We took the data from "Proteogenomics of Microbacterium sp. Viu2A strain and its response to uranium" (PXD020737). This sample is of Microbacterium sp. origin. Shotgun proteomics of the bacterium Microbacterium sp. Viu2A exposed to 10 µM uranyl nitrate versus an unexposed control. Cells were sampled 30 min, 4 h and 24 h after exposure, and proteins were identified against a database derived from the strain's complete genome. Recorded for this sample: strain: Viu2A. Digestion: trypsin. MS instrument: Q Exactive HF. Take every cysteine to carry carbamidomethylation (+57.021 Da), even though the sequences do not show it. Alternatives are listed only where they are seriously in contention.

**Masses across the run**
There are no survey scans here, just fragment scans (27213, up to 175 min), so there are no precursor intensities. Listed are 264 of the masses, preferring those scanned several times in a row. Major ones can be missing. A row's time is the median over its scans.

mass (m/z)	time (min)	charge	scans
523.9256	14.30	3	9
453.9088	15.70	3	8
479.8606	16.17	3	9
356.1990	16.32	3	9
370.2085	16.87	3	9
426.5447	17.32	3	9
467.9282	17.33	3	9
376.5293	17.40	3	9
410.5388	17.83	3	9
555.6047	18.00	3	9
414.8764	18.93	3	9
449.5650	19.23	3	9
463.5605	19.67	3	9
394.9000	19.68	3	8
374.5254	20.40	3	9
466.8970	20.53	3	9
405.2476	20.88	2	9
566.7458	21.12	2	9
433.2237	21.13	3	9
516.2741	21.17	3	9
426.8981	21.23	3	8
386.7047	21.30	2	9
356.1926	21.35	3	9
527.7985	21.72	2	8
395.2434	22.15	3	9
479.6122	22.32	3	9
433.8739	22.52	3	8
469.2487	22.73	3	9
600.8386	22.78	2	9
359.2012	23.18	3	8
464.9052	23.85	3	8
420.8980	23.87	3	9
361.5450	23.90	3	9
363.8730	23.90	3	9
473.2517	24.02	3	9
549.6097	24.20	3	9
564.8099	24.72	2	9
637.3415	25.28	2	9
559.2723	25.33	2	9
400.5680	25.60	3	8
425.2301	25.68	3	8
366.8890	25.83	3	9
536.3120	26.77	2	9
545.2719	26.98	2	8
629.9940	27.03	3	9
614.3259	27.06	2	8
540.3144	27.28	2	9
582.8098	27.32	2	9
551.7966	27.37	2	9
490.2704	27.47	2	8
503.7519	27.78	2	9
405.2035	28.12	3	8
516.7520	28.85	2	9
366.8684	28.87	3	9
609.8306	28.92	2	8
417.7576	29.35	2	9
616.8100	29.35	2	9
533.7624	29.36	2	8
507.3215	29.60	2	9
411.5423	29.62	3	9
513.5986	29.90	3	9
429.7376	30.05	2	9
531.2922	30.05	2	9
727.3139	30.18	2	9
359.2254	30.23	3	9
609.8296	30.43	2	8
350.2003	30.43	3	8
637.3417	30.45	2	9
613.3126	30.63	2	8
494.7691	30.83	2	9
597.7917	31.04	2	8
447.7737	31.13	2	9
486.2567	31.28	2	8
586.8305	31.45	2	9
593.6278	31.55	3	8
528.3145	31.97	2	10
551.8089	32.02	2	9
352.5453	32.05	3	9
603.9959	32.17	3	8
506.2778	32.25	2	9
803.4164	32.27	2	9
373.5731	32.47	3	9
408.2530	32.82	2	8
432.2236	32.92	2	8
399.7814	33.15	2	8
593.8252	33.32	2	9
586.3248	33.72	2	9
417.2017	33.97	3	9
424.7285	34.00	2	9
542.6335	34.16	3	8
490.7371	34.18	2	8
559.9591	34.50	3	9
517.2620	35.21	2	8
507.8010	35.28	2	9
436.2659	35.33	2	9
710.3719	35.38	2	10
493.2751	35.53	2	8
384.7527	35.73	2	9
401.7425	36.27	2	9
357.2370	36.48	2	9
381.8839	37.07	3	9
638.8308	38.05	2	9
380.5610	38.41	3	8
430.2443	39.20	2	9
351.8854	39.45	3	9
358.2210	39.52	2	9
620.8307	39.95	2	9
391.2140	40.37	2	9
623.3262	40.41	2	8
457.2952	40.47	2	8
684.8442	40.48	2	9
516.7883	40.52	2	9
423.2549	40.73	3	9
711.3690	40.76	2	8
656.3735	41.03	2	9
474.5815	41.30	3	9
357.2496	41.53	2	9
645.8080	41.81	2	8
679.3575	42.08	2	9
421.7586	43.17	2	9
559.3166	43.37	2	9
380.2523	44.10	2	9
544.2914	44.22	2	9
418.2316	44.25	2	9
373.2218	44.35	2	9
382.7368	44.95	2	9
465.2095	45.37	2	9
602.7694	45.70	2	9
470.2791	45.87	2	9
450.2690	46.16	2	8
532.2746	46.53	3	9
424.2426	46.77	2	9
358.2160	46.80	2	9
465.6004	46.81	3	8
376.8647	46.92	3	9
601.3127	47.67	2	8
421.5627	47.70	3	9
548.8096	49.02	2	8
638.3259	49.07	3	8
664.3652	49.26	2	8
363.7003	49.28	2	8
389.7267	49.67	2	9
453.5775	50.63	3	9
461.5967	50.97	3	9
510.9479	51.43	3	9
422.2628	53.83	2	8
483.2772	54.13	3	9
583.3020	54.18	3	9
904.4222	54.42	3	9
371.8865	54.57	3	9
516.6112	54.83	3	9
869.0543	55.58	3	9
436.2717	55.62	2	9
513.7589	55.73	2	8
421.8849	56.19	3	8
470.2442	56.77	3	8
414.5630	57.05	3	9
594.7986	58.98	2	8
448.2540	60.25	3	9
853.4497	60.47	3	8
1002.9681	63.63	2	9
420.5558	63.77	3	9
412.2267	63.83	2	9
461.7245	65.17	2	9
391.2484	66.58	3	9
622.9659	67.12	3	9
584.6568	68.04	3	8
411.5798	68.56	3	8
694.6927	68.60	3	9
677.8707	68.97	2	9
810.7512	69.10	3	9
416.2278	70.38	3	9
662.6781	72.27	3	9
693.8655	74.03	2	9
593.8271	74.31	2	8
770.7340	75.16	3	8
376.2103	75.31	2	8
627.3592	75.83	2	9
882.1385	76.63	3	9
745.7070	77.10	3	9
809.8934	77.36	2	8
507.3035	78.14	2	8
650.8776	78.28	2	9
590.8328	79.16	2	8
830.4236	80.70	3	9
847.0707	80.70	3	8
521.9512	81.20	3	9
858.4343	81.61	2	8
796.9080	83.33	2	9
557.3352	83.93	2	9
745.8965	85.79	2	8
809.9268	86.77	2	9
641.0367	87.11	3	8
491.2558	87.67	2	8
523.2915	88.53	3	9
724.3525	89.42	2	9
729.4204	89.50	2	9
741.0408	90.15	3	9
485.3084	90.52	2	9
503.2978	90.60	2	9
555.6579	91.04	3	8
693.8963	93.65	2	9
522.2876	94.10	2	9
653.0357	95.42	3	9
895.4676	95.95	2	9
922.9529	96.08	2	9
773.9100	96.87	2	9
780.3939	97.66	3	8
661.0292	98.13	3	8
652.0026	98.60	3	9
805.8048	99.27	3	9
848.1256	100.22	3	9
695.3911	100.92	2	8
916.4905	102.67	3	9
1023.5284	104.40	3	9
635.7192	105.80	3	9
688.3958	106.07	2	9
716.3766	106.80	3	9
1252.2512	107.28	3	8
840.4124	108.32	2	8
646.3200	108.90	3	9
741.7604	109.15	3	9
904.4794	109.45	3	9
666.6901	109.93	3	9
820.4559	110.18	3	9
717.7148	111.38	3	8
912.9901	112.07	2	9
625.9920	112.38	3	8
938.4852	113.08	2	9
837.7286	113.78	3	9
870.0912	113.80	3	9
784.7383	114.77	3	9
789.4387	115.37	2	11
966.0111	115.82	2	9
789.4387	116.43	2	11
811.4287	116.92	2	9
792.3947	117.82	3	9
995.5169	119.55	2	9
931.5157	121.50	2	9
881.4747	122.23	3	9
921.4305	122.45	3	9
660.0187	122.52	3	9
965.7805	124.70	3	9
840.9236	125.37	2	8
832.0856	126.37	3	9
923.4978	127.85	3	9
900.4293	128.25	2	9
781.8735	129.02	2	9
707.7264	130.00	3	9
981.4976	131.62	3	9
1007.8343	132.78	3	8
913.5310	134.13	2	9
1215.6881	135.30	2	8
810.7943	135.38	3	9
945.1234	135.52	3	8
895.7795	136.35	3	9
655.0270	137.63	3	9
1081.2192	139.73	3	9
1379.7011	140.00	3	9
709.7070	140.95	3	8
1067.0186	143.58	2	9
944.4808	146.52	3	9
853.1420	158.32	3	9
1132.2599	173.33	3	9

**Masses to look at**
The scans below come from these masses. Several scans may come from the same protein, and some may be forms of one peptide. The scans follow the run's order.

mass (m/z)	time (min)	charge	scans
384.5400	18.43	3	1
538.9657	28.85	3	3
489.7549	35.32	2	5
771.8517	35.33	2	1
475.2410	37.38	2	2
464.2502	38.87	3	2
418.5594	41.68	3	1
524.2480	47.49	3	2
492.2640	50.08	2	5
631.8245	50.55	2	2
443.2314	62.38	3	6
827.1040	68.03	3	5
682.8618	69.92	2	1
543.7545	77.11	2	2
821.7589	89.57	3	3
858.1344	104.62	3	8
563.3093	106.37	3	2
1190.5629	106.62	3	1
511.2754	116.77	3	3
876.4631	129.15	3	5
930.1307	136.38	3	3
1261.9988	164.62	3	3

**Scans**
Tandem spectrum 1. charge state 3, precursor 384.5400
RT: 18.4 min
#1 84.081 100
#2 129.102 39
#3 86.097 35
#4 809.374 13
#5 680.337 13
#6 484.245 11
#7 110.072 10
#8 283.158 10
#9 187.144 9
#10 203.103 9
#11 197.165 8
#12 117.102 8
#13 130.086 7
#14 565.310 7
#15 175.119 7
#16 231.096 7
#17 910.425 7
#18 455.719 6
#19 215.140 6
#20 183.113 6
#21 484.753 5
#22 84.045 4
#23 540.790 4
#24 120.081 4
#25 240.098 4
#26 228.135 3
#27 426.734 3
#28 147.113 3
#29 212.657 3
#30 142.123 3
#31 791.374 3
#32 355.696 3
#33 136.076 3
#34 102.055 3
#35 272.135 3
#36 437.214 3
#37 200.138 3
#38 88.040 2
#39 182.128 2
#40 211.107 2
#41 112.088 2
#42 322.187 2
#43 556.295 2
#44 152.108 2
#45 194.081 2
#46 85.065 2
Peak assignments:
  84.045 immonium E-H2O
  84.081 immonium K-NH3
  86.097 immonium L/I
  88.040 immonium D
  102.055 immonium E
  112.088 immonium R-NH3
  120.081 immonium F
  129.102 y1-H2O
  130.086 y1-NH3
  147.113 y1
  283.158 y4^2+
  455.719 y7^2+
  565.310 y4
  680.337 y5
  791.374 y6-H2O
  809.374 y6
  910.425 y7
Candidate: KLTEDDRFK, 99%

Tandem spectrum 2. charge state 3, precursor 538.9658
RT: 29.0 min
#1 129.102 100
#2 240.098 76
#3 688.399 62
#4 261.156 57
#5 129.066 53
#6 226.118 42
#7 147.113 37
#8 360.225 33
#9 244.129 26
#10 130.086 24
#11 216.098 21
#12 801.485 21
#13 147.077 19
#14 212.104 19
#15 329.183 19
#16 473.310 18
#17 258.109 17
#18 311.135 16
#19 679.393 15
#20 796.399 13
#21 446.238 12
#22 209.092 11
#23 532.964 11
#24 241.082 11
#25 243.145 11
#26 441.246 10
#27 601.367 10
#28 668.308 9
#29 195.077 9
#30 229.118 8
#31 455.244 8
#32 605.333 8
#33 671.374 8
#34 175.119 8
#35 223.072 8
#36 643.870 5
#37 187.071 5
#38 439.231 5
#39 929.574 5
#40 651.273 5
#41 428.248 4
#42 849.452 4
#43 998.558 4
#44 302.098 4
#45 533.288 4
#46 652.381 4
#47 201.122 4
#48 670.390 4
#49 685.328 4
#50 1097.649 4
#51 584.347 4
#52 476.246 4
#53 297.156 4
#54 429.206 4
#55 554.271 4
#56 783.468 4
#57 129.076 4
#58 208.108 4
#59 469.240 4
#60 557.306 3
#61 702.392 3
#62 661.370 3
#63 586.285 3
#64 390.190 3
Peak assignments:
  129.102 y1-H2O
  130.086 y1-NH3
  147.113 y1
  187.071 AD internal
  201.122 LS internal
  216.098 SQ internal
  240.098 b2-H2O
  241.082 b2-NH3
  243.145 y2-H2O
  244.129 y2-NH3
  258.109 b2
  261.156 y2
  311.135 b3-H2O
  329.183 LSQ internal
  360.225 y3
  428.248 SQIV internal
  429.206 ADKN internal
  455.244 b8-H2O^2+
  473.310 y4
  532.964 p-H2O^3+
  533.288 p-NH3^3+
  601.367 y5
  643.870 y11^2+
  670.390 y6-H2O
  671.374 y6-NH3
  679.393 y12^2+
  688.399 y6
  783.468 y7-H2O
  796.399 b7-H2O
  801.485 y7
  929.574 y8
Candidate: EQADKNKLSQIVNK, 99%

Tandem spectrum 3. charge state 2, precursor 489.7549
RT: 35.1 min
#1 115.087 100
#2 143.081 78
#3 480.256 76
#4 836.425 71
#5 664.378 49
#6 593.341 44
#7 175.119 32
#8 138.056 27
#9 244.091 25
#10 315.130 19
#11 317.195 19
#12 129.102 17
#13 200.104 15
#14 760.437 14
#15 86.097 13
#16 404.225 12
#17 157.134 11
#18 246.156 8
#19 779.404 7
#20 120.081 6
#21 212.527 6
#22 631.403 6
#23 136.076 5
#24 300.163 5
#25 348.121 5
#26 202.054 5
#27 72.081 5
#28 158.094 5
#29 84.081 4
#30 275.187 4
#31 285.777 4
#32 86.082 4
Peak assignments:
  86.097 immonium L/I
  115.087 a2
  136.076 immonium Y
  143.081 b2
  158.094 y1-NH3
  175.119 y1
  200.104 b3
  244.091 AGD internal
  246.156 y2
  315.130 b4
  317.195 y3
  480.256 y4
  593.341 y5
  664.378 y6
  779.404 y7
  836.425 y8
Candidate: AAGDALYAAR, 99%

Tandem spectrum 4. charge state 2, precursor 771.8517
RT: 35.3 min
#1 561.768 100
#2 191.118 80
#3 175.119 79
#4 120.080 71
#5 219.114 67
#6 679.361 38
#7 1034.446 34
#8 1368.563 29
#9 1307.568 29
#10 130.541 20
Peak assignments:
  120.080 immonium F
  175.119 y1
  191.118 a2
  219.114 b2
  561.768 y10^2+
  679.361 y6
  1034.446 y9-NH3
  1307.568 y12-NH3
  1368.563 b13
Candidate: AFSDANEESGFGRR, 90%

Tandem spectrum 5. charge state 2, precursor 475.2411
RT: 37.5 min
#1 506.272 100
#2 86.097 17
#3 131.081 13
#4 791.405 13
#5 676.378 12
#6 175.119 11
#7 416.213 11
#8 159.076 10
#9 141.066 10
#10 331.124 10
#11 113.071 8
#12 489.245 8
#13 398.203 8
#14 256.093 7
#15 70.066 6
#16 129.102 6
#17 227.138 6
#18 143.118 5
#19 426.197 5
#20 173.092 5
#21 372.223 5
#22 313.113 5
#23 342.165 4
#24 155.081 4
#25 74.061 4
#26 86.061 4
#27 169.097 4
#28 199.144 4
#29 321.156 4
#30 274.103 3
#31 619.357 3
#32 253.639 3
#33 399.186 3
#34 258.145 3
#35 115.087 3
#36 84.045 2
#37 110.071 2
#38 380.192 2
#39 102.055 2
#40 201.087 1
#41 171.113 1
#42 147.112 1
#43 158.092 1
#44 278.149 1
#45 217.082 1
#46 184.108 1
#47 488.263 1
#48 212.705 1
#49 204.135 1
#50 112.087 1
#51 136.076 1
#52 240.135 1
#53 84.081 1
Peak assignments:
  70.066 immonium P
  74.061 immonium T
  86.097 immonium L/I
  112.087 immonium R-NH3
  131.081 a2
  136.076 immonium Y
  141.066 b2-H2O
  143.118 GI-CO internal
  158.092 y1-NH3
  159.076 b2
  169.097 PA internal
  171.113 GI internal
  175.119 y1
  217.082 TD internal
  253.639 y4^2+
  256.093 b3-H2O
  274.103 b3
  313.113 b4-H2O
  321.156 y2-NH3
  331.124 b4
  426.197 b5-H2O
  488.263 y4-H2O
  489.245 y4-NH3
  506.272 y4
  619.357 y5
  676.378 y6
  791.405 y7
Candidate: GTDGIPAYR, 99%

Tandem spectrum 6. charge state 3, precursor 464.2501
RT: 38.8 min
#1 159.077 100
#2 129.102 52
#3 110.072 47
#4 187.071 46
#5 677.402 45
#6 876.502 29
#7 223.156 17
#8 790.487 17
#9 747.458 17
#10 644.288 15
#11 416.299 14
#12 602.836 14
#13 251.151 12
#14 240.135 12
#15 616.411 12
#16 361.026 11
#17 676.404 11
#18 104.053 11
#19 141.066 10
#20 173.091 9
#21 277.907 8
Peak assignments:
  104.053 immonium M
  129.102 y1-H2O
  159.077 a2
  187.071 b2
  416.299 y3
  602.836 y10^2+
  616.411 y5
  644.288 b6
  747.458 y6
  876.502 y7
Candidate: DAAEKEMSLIRK, 90%

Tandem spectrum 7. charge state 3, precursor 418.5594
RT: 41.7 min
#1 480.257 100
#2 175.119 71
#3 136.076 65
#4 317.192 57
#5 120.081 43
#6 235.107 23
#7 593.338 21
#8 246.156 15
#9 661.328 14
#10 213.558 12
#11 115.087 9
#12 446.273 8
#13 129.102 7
Relative to scan 3, the neutral mass is about 275.16 Da heavier. Recurring here: that scan's y1, y2, y3, y4 and y5.
Peak assignments:
  120.081 immonium F
  136.076 immonium Y
  175.119 y1
  235.107 YA internal
  246.156 y2
  317.192 y3
  480.257 y4
  593.338 y5
  661.328 b7
Candidate: FKAAGDALYAAR, 90%

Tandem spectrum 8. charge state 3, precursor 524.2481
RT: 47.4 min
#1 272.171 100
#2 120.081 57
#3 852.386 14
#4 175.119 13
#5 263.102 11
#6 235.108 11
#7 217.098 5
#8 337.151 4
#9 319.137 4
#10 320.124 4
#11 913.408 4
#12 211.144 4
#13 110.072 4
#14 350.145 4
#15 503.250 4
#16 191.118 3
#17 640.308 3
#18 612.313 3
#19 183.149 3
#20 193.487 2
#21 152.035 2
Peak assignments:
  110.072 immonium H
  120.081 immonium F
  175.119 y1
  183.149 PL-CO internal
  211.144 PL internal
  235.108 a2
  263.102 b2
  272.171 y2
  320.124 b3
  350.145 HPD internal
  503.250 PLYE internal
  640.308 b6-H2O
  913.408 y7
Candidate: FDGQPLYEHPDPR, 90%

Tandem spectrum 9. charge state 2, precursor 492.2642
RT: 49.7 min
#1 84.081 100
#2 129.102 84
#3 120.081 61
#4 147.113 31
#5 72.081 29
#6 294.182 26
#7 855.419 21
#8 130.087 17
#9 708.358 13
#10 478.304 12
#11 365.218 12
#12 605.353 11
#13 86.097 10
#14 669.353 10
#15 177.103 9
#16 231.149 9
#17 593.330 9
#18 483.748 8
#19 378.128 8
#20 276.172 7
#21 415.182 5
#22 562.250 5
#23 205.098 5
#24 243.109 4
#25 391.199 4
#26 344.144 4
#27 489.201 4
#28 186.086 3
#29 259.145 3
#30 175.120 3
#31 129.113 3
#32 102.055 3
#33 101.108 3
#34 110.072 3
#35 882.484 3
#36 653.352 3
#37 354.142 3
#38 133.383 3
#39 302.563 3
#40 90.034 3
Peak assignments:
  84.081 immonium K-NH3
  86.097 immonium L/I
  101.108 a1
  120.081 immonium F
  129.102 y1-H2O
  130.087 y1-NH3
  147.113 y1
  259.145 b2-NH3
  276.172 b2
  294.182 y2
  344.144 DDI internal
  365.218 y3
  378.128 FDD internal
  391.199 b3
  415.182 DDIA internal
  478.304 y4
  483.748 p-NH3^2+
  489.201 b4-NH3
  593.330 y5
  708.358 y6
  855.419 y7
Candidate: KFDDIAFK, 99%

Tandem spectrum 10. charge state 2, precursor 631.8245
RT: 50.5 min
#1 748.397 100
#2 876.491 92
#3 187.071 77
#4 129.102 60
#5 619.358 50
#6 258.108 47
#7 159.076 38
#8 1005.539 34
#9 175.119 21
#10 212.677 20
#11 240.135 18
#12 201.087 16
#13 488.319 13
Compared with scan 6, the neutral mass is about 128.09 Da lighter. Recurring here: that scan's b2. Shifted by that mass: that scan's y5 to 488.319 (y4 here), y6 to 619.358 (y5 here), y7 to 748.397 (y6 here).
Peak assignments:
  159.076 a2
  175.119 y1
  187.071 b2
  201.087 AE internal
  258.108 b3
  488.319 y4
  619.358 y5
  748.397 y6
  876.491 y7
  1005.539 y8
Candidate: DAAEKEMSLIR, 99%

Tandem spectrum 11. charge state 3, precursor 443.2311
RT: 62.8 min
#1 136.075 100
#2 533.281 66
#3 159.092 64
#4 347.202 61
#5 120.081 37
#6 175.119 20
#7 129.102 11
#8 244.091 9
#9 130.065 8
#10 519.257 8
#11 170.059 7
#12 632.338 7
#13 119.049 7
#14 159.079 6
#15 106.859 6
Peak assignments:
  120.081 immonium F
  136.075 immonium Y
  159.092 immonium W
  175.119 y1
  244.091 DAG internal
  347.202 y3
  533.281 y4
  632.338 b6
Candidate: IKDAGFYWATR, 90%

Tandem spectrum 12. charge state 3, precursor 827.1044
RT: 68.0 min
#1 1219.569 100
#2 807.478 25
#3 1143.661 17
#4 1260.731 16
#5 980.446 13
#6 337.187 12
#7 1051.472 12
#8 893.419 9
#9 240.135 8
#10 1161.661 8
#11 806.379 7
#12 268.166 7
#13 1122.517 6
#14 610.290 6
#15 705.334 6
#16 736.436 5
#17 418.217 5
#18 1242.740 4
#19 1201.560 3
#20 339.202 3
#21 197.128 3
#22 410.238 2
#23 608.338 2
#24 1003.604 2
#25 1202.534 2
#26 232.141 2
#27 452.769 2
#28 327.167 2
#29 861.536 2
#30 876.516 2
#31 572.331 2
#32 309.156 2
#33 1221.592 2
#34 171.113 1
Peak assignments:
  171.113 AV internal
  197.128 PV internal
  232.141 y2
  240.135 PAA internal
  268.166 VAP internal
  327.167 PAAS internal
  339.202 PAAV internal
  410.238 PAAVA internal
  418.217 y3
  452.769 b10^2+
  572.331 b13-H2O^2+
  610.290 y12^2+
  705.334 y6
  736.436 b8
  806.379 y7
  807.478 b9
  893.419 y8
  980.446 y9
  1003.604 b11
  1051.472 y10
  1122.517 y11
  1143.661 b13-H2O
  1161.661 b13
  1201.560 y12-H2O
  1202.534 y12-NH3
  1219.569 y12
  1242.740 b14-H2O
  1260.731 b14
Candidate: KAPTPAAVAPVASVPAASSTSAEWGR, 99%

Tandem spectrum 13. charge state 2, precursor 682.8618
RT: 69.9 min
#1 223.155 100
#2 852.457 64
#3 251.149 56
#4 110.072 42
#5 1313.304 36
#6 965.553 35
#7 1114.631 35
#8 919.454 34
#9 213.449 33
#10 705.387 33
Peak assignments:
  705.387 y7
  852.457 y8
  965.553 y9
Candidate: EAAQLFSASTIAR, 90%

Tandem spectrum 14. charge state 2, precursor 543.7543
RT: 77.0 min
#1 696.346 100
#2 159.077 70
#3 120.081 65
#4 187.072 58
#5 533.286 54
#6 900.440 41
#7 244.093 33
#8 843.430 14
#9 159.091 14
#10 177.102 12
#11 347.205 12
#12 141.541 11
Peak assignments:
  120.081 immonium F
  159.077 a2
  159.091 immonium W
  187.072 b2
  244.093 b3
  347.205 y3
  533.286 y4
  696.346 y5
  843.430 y6
  900.440 y7
Candidate: DAGFYWATR, 99%

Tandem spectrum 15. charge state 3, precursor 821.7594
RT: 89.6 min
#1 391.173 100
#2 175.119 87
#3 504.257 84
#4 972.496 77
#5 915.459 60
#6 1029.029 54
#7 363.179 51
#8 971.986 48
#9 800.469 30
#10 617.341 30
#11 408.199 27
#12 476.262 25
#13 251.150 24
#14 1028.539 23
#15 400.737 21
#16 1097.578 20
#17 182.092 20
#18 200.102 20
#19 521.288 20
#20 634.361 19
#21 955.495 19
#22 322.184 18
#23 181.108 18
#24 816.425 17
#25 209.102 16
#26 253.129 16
Peak assignments:
  175.119 y1
  181.108 AH-CO internal
  182.092 b2-H2O
  200.102 b2
  209.102 AH internal
  251.150 HL internal
  253.129 b3-H2O
  391.173 b4-NH3
  400.737 y7^2+
  408.199 b4
  504.257 b5-NH3
  521.288 b5
  617.341 b6-NH3
  634.361 b6
  800.469 y7
  915.459 y18^2+
  955.495 y9-NH3
  971.986 y19^2+
  972.496 y19^2+ 13C
  1028.539 y20^2+
Candidate: QAAHLIEEATDAAAVGDLAGLRDR, 90%

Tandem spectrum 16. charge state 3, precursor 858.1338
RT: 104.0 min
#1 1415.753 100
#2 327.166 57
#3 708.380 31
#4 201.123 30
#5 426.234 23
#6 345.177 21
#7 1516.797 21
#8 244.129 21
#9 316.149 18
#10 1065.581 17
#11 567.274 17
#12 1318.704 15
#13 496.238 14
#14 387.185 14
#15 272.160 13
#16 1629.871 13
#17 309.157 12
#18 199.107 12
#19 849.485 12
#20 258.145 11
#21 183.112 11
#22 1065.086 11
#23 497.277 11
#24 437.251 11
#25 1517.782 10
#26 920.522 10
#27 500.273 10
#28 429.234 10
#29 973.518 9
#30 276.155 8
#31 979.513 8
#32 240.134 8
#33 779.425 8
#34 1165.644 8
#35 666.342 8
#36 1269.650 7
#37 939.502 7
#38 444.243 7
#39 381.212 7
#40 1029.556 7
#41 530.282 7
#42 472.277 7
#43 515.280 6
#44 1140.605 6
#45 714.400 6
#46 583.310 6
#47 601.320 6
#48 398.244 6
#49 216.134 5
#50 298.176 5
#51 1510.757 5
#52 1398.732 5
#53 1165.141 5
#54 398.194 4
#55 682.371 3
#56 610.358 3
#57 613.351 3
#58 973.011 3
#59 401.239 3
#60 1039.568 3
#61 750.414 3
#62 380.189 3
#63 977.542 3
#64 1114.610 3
Peak assignments:
  183.112 VT-H2O internal
  199.107 TP internal
  201.123 VT internal
  216.134 a3
  244.129 b3
  258.145 y2-H2O
  272.160 TVA internal
  276.155 y2
  309.157 PPN internal
  316.149 LSD internal
  327.166 b4-H2O
  345.177 b4
  381.212 y7-H2O^2+
  387.185 ALSD internal
  426.234 b5-H2O
  429.234 LSDI internal
  437.251 PPNK internal
  444.243 b5
  496.238 y4
  497.277 b6-H2O
  515.280 b6
  567.274 y5
  610.358 b7-H2O
  666.342 y6
  708.380 y13^2+
  779.425 y7
  973.011 y18^2+
  979.513 y9
  1029.556 y19^2+
  1065.086 y20^2+
  1065.581 y20^2+ 13C
  1114.610 y21^2+
  1140.605 b23-NH3^2+
  1165.141 y22^2+
  1165.644 y22^2+ 13C
  1318.704 y12
  1398.732 y13-NH3
  1415.753 y13
  1516.797 y14
  1629.871 y15
Candidate: SGVTVALSDILTPPNKAEIVAGYEK, 99%

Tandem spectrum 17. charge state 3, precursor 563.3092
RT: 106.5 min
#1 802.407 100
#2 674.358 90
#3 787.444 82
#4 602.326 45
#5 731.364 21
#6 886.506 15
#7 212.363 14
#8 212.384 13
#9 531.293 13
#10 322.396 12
Peak assignments:
  531.293 y4
  602.326 y5
  674.358 b6
  731.364 y6
  787.444 b7
  802.407 y7
  886.506 b8
Candidate: RLAAFDLVAEAENLR, 90%

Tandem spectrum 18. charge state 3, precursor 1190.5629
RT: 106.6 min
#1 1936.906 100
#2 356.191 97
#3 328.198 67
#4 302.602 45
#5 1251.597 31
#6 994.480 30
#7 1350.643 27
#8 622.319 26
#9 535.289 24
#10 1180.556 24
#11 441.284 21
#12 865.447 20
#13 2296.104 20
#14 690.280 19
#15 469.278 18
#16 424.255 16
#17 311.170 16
Peak assignments:
  328.198 a4
  356.191 b4
  441.284 a5
  469.278 b5
  535.289 y5
  622.319 y6
  865.447 y8
  994.480 y9
  1180.556 y10
  1251.597 y11
  1350.643 y12
  1936.906 y17
Candidate: GANILQYNSDVVTEEPTSWDVAWEKDSPYAGK, 90%

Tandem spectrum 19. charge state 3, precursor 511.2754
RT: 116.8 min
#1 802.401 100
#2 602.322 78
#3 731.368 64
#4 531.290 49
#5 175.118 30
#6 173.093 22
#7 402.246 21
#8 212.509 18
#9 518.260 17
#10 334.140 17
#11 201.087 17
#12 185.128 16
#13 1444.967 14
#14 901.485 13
Against scan 17, the neutral mass is about 156.10 Da lighter. The peaks in common include that scan's y4, y5, y6 and y7. Moved by the same mass: scan 17's b6 to 518.260 (b5 here).
Peak assignments:
  173.093 AE-CO internal
  175.118 y1
  185.128 b2
  201.087 AE internal
  334.140 AFD internal
  402.246 y3
  518.260 b5
  531.290 y4
  602.322 y5
  731.368 y6
  802.401 y7
  901.485 y8
Candidate: LAAFDLVAEAENLR, 99%

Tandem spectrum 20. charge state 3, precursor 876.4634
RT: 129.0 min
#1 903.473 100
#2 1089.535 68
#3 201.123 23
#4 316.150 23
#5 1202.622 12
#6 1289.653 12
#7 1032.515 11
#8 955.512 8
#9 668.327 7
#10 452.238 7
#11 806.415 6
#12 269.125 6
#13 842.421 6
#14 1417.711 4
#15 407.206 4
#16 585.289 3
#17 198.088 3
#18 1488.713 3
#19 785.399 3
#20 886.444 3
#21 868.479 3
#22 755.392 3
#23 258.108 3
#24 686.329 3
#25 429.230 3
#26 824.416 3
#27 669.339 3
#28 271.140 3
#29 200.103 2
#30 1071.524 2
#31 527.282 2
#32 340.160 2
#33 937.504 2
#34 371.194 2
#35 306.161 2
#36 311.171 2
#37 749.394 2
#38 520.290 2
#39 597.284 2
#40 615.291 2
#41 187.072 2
Peak assignments:
  187.072 GE internal
  200.103 AQ internal
  201.123 b2
  258.108 GEA internal
  271.140 AAQ internal
  306.161 y2
  316.150 b3
  371.194 IGEA internal
  407.206 y3
  429.230 b4
  452.238 y8^2+
  520.290 y4
  597.284 b6-H2O
  615.291 b6
  668.327 b7-H2O
  686.329 b7
  749.394 y6
  785.399 b8
  806.415 y7
  824.416 b9-H2O
  842.421 b9
  886.444 y8-NH3
  903.473 y8
  937.504 b10-H2O
  955.512 b10
  1032.515 y9
  1071.524 y10-H2O
  1089.535 y10
  1202.622 y11
  1289.653 y12
  1417.711 y13
Candidate: TVDIGEAVGIIAAQSIGEPGTQLTMR, 99%

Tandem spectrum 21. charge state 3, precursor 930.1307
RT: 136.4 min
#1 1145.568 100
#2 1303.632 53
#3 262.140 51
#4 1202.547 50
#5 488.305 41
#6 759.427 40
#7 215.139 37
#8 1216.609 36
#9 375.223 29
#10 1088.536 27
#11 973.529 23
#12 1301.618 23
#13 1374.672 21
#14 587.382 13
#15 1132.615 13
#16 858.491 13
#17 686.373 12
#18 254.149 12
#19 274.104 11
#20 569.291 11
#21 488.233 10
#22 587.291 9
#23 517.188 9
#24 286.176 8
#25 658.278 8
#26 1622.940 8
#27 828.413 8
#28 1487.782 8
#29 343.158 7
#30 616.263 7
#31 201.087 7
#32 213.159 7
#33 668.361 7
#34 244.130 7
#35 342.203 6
Peak assignments:
  213.159 VL internal
  215.139 b2
  244.130 y2-H2O
  262.140 y2
  274.104 ASD internal
  286.176 b3
  342.203 EVL internal
  343.158 VNE internal
  375.223 y3
  488.233 b5
  488.305 y4
  569.291 b6-H2O
  587.382 y5
  668.361 b7-H2O
  686.373 b7
  759.427 y7
  858.491 y8
  973.529 y9
  1088.536 y10
  1145.568 y11
  1202.547 b12
  1216.609 y12
  1301.618 b13
  1303.632 y13
  1374.672 y14
Candidate: TLASDVVNESGEVLASAGDDVGDVLIDK, 99%

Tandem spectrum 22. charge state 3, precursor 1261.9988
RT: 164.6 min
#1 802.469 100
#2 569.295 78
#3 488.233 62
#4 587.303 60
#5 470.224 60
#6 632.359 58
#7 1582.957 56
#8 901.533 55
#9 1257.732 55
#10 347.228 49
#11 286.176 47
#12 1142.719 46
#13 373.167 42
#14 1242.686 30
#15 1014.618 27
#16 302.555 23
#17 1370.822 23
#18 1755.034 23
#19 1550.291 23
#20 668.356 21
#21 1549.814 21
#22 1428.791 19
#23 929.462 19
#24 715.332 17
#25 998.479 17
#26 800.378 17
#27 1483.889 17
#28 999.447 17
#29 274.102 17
Compared with scan 21, this peptide measures about 995.60 Da heavier. The peaks in common include scan 21's b3 and b5. Shifted by that mass: that scan's y2 to 1257.732 (y12 here), y3 to 1370.822 (y13 here), y4 to 1483.889 (y14 here), y5 to 1582.957 (y15 here), y7 to 1755.034 (y17 here).
Peak assignments:
  274.102 ASD internal
  286.176 b3
  347.228 y3
  470.224 b5-H2O
  488.233 b5
  569.295 b6-H2O
  587.303 b6
  632.359 y6
  668.356 b7-H2O
  802.469 y8
  901.533 y9
  929.462 b9
  998.479 b10-H2O
  999.447 b10-NH3
  1014.618 y10
  1142.719 y11
  1257.732 y12
  1370.822 y13
  1483.889 y14
  1549.814 y31^2+
  1582.957 y15
  1755.034 y17
Candidate: TLASDVVNESGEVLASAGDDVGDVLIDKLVGLGVESIK, 90%

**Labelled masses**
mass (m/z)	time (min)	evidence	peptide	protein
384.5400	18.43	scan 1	KLTEDDRFK	Extracellular solute-binding protein (A0AAD3X520)
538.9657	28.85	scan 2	EQADKNKLSQIVNK	rpoC
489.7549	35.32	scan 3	AAGDALYAAR	DNA repair ATPase (A0A4Y4B9R2)
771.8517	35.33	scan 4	AFSDANEESGFGRR	Cytochrome bc1 complex Rieske iron-sulfur subunit (A0AAD3X840)
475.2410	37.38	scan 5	GTDGIPAYR	DNA repair ATPase (A0A4Y4B9R2)
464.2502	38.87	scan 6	DAAEKEMSLIRK	rpoC
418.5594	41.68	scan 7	FKAAGDALYAAR	DNA repair ATPase (A0A4Y4B9R2)
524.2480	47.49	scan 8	FDGQPLYEHPDPR	glgB
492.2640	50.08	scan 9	KFDDIAFK	DNA repair ATPase (A0A4Y4B9R2)
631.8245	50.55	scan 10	DAAEKEMSLIR	rpoC
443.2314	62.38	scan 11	IKDAGFYWATR	rpoC
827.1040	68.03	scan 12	KAPTPAAVAPVASVPAASSTSAEWGR	DNA repair ATPase (A0A4Y4B9R2)
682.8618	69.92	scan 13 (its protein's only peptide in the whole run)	EAAQLFSASTIAR	Glutamine synthetase (A0AAD3ZZK1) (rests on one peptide)
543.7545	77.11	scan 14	DAGFYWATR	rpoC
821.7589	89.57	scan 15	QAAHLIEEATDAAAVGDLAGLRDR	DNA repair ATPase (A0A4Y4B9R2)
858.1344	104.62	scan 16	SGVTVALSDILTPPNKAEIVAGYEK	rpoC
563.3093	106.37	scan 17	RLAAFDLVAEAENLR	rpoC
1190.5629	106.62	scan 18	GANILQYNSDVVTEEPTSWDVAWEKDSPYAGK	Extracellular solute-binding protein (A0AAD3X520)
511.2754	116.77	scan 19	LAAFDLVAEAENLR	rpoC
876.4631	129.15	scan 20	TVDIGEAVGIIAAQSIGEPGTQLTMR	rpoC
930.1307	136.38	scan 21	TLASDVVNESGEVLASAGDDVGDVLIDK	rpoC
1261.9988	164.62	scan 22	TLASDVVNESGEVLASAGDDVGDVLIDKLVGLGVESIK	rpoC

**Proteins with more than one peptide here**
- Scans 1 and 18: 2 peptides of Extracellular solute-binding protein (F6W70_02285, A0AAD3X520, Microbacterium maritypicum). These scans cover residues 159-190 and 271-279 of its 394 residues.
- Scans 2, 6, 10, 11, 14, 16, 17, 19, 20, 21 and 22: 11 peptides of DNA-directed RNA polymerase subunit beta' (rpoC, A0A4Y4B5L0, Microbacterium maritypicum). These scans cover residues 199-210, 264-278, 669-682, 699-734, 907-944 and 971-996 of its 1291 residues.
- Scans 3, 5, 7, 9, 12 and 15: 6 peptides of DNA repair ATPase (MLI01_19190, A0A4Y4B9R2, Microbacterium maritypicum). These scans cover residues 24-49, 85-92, 113-136, 265-273 and 297-308 of its 450 residues.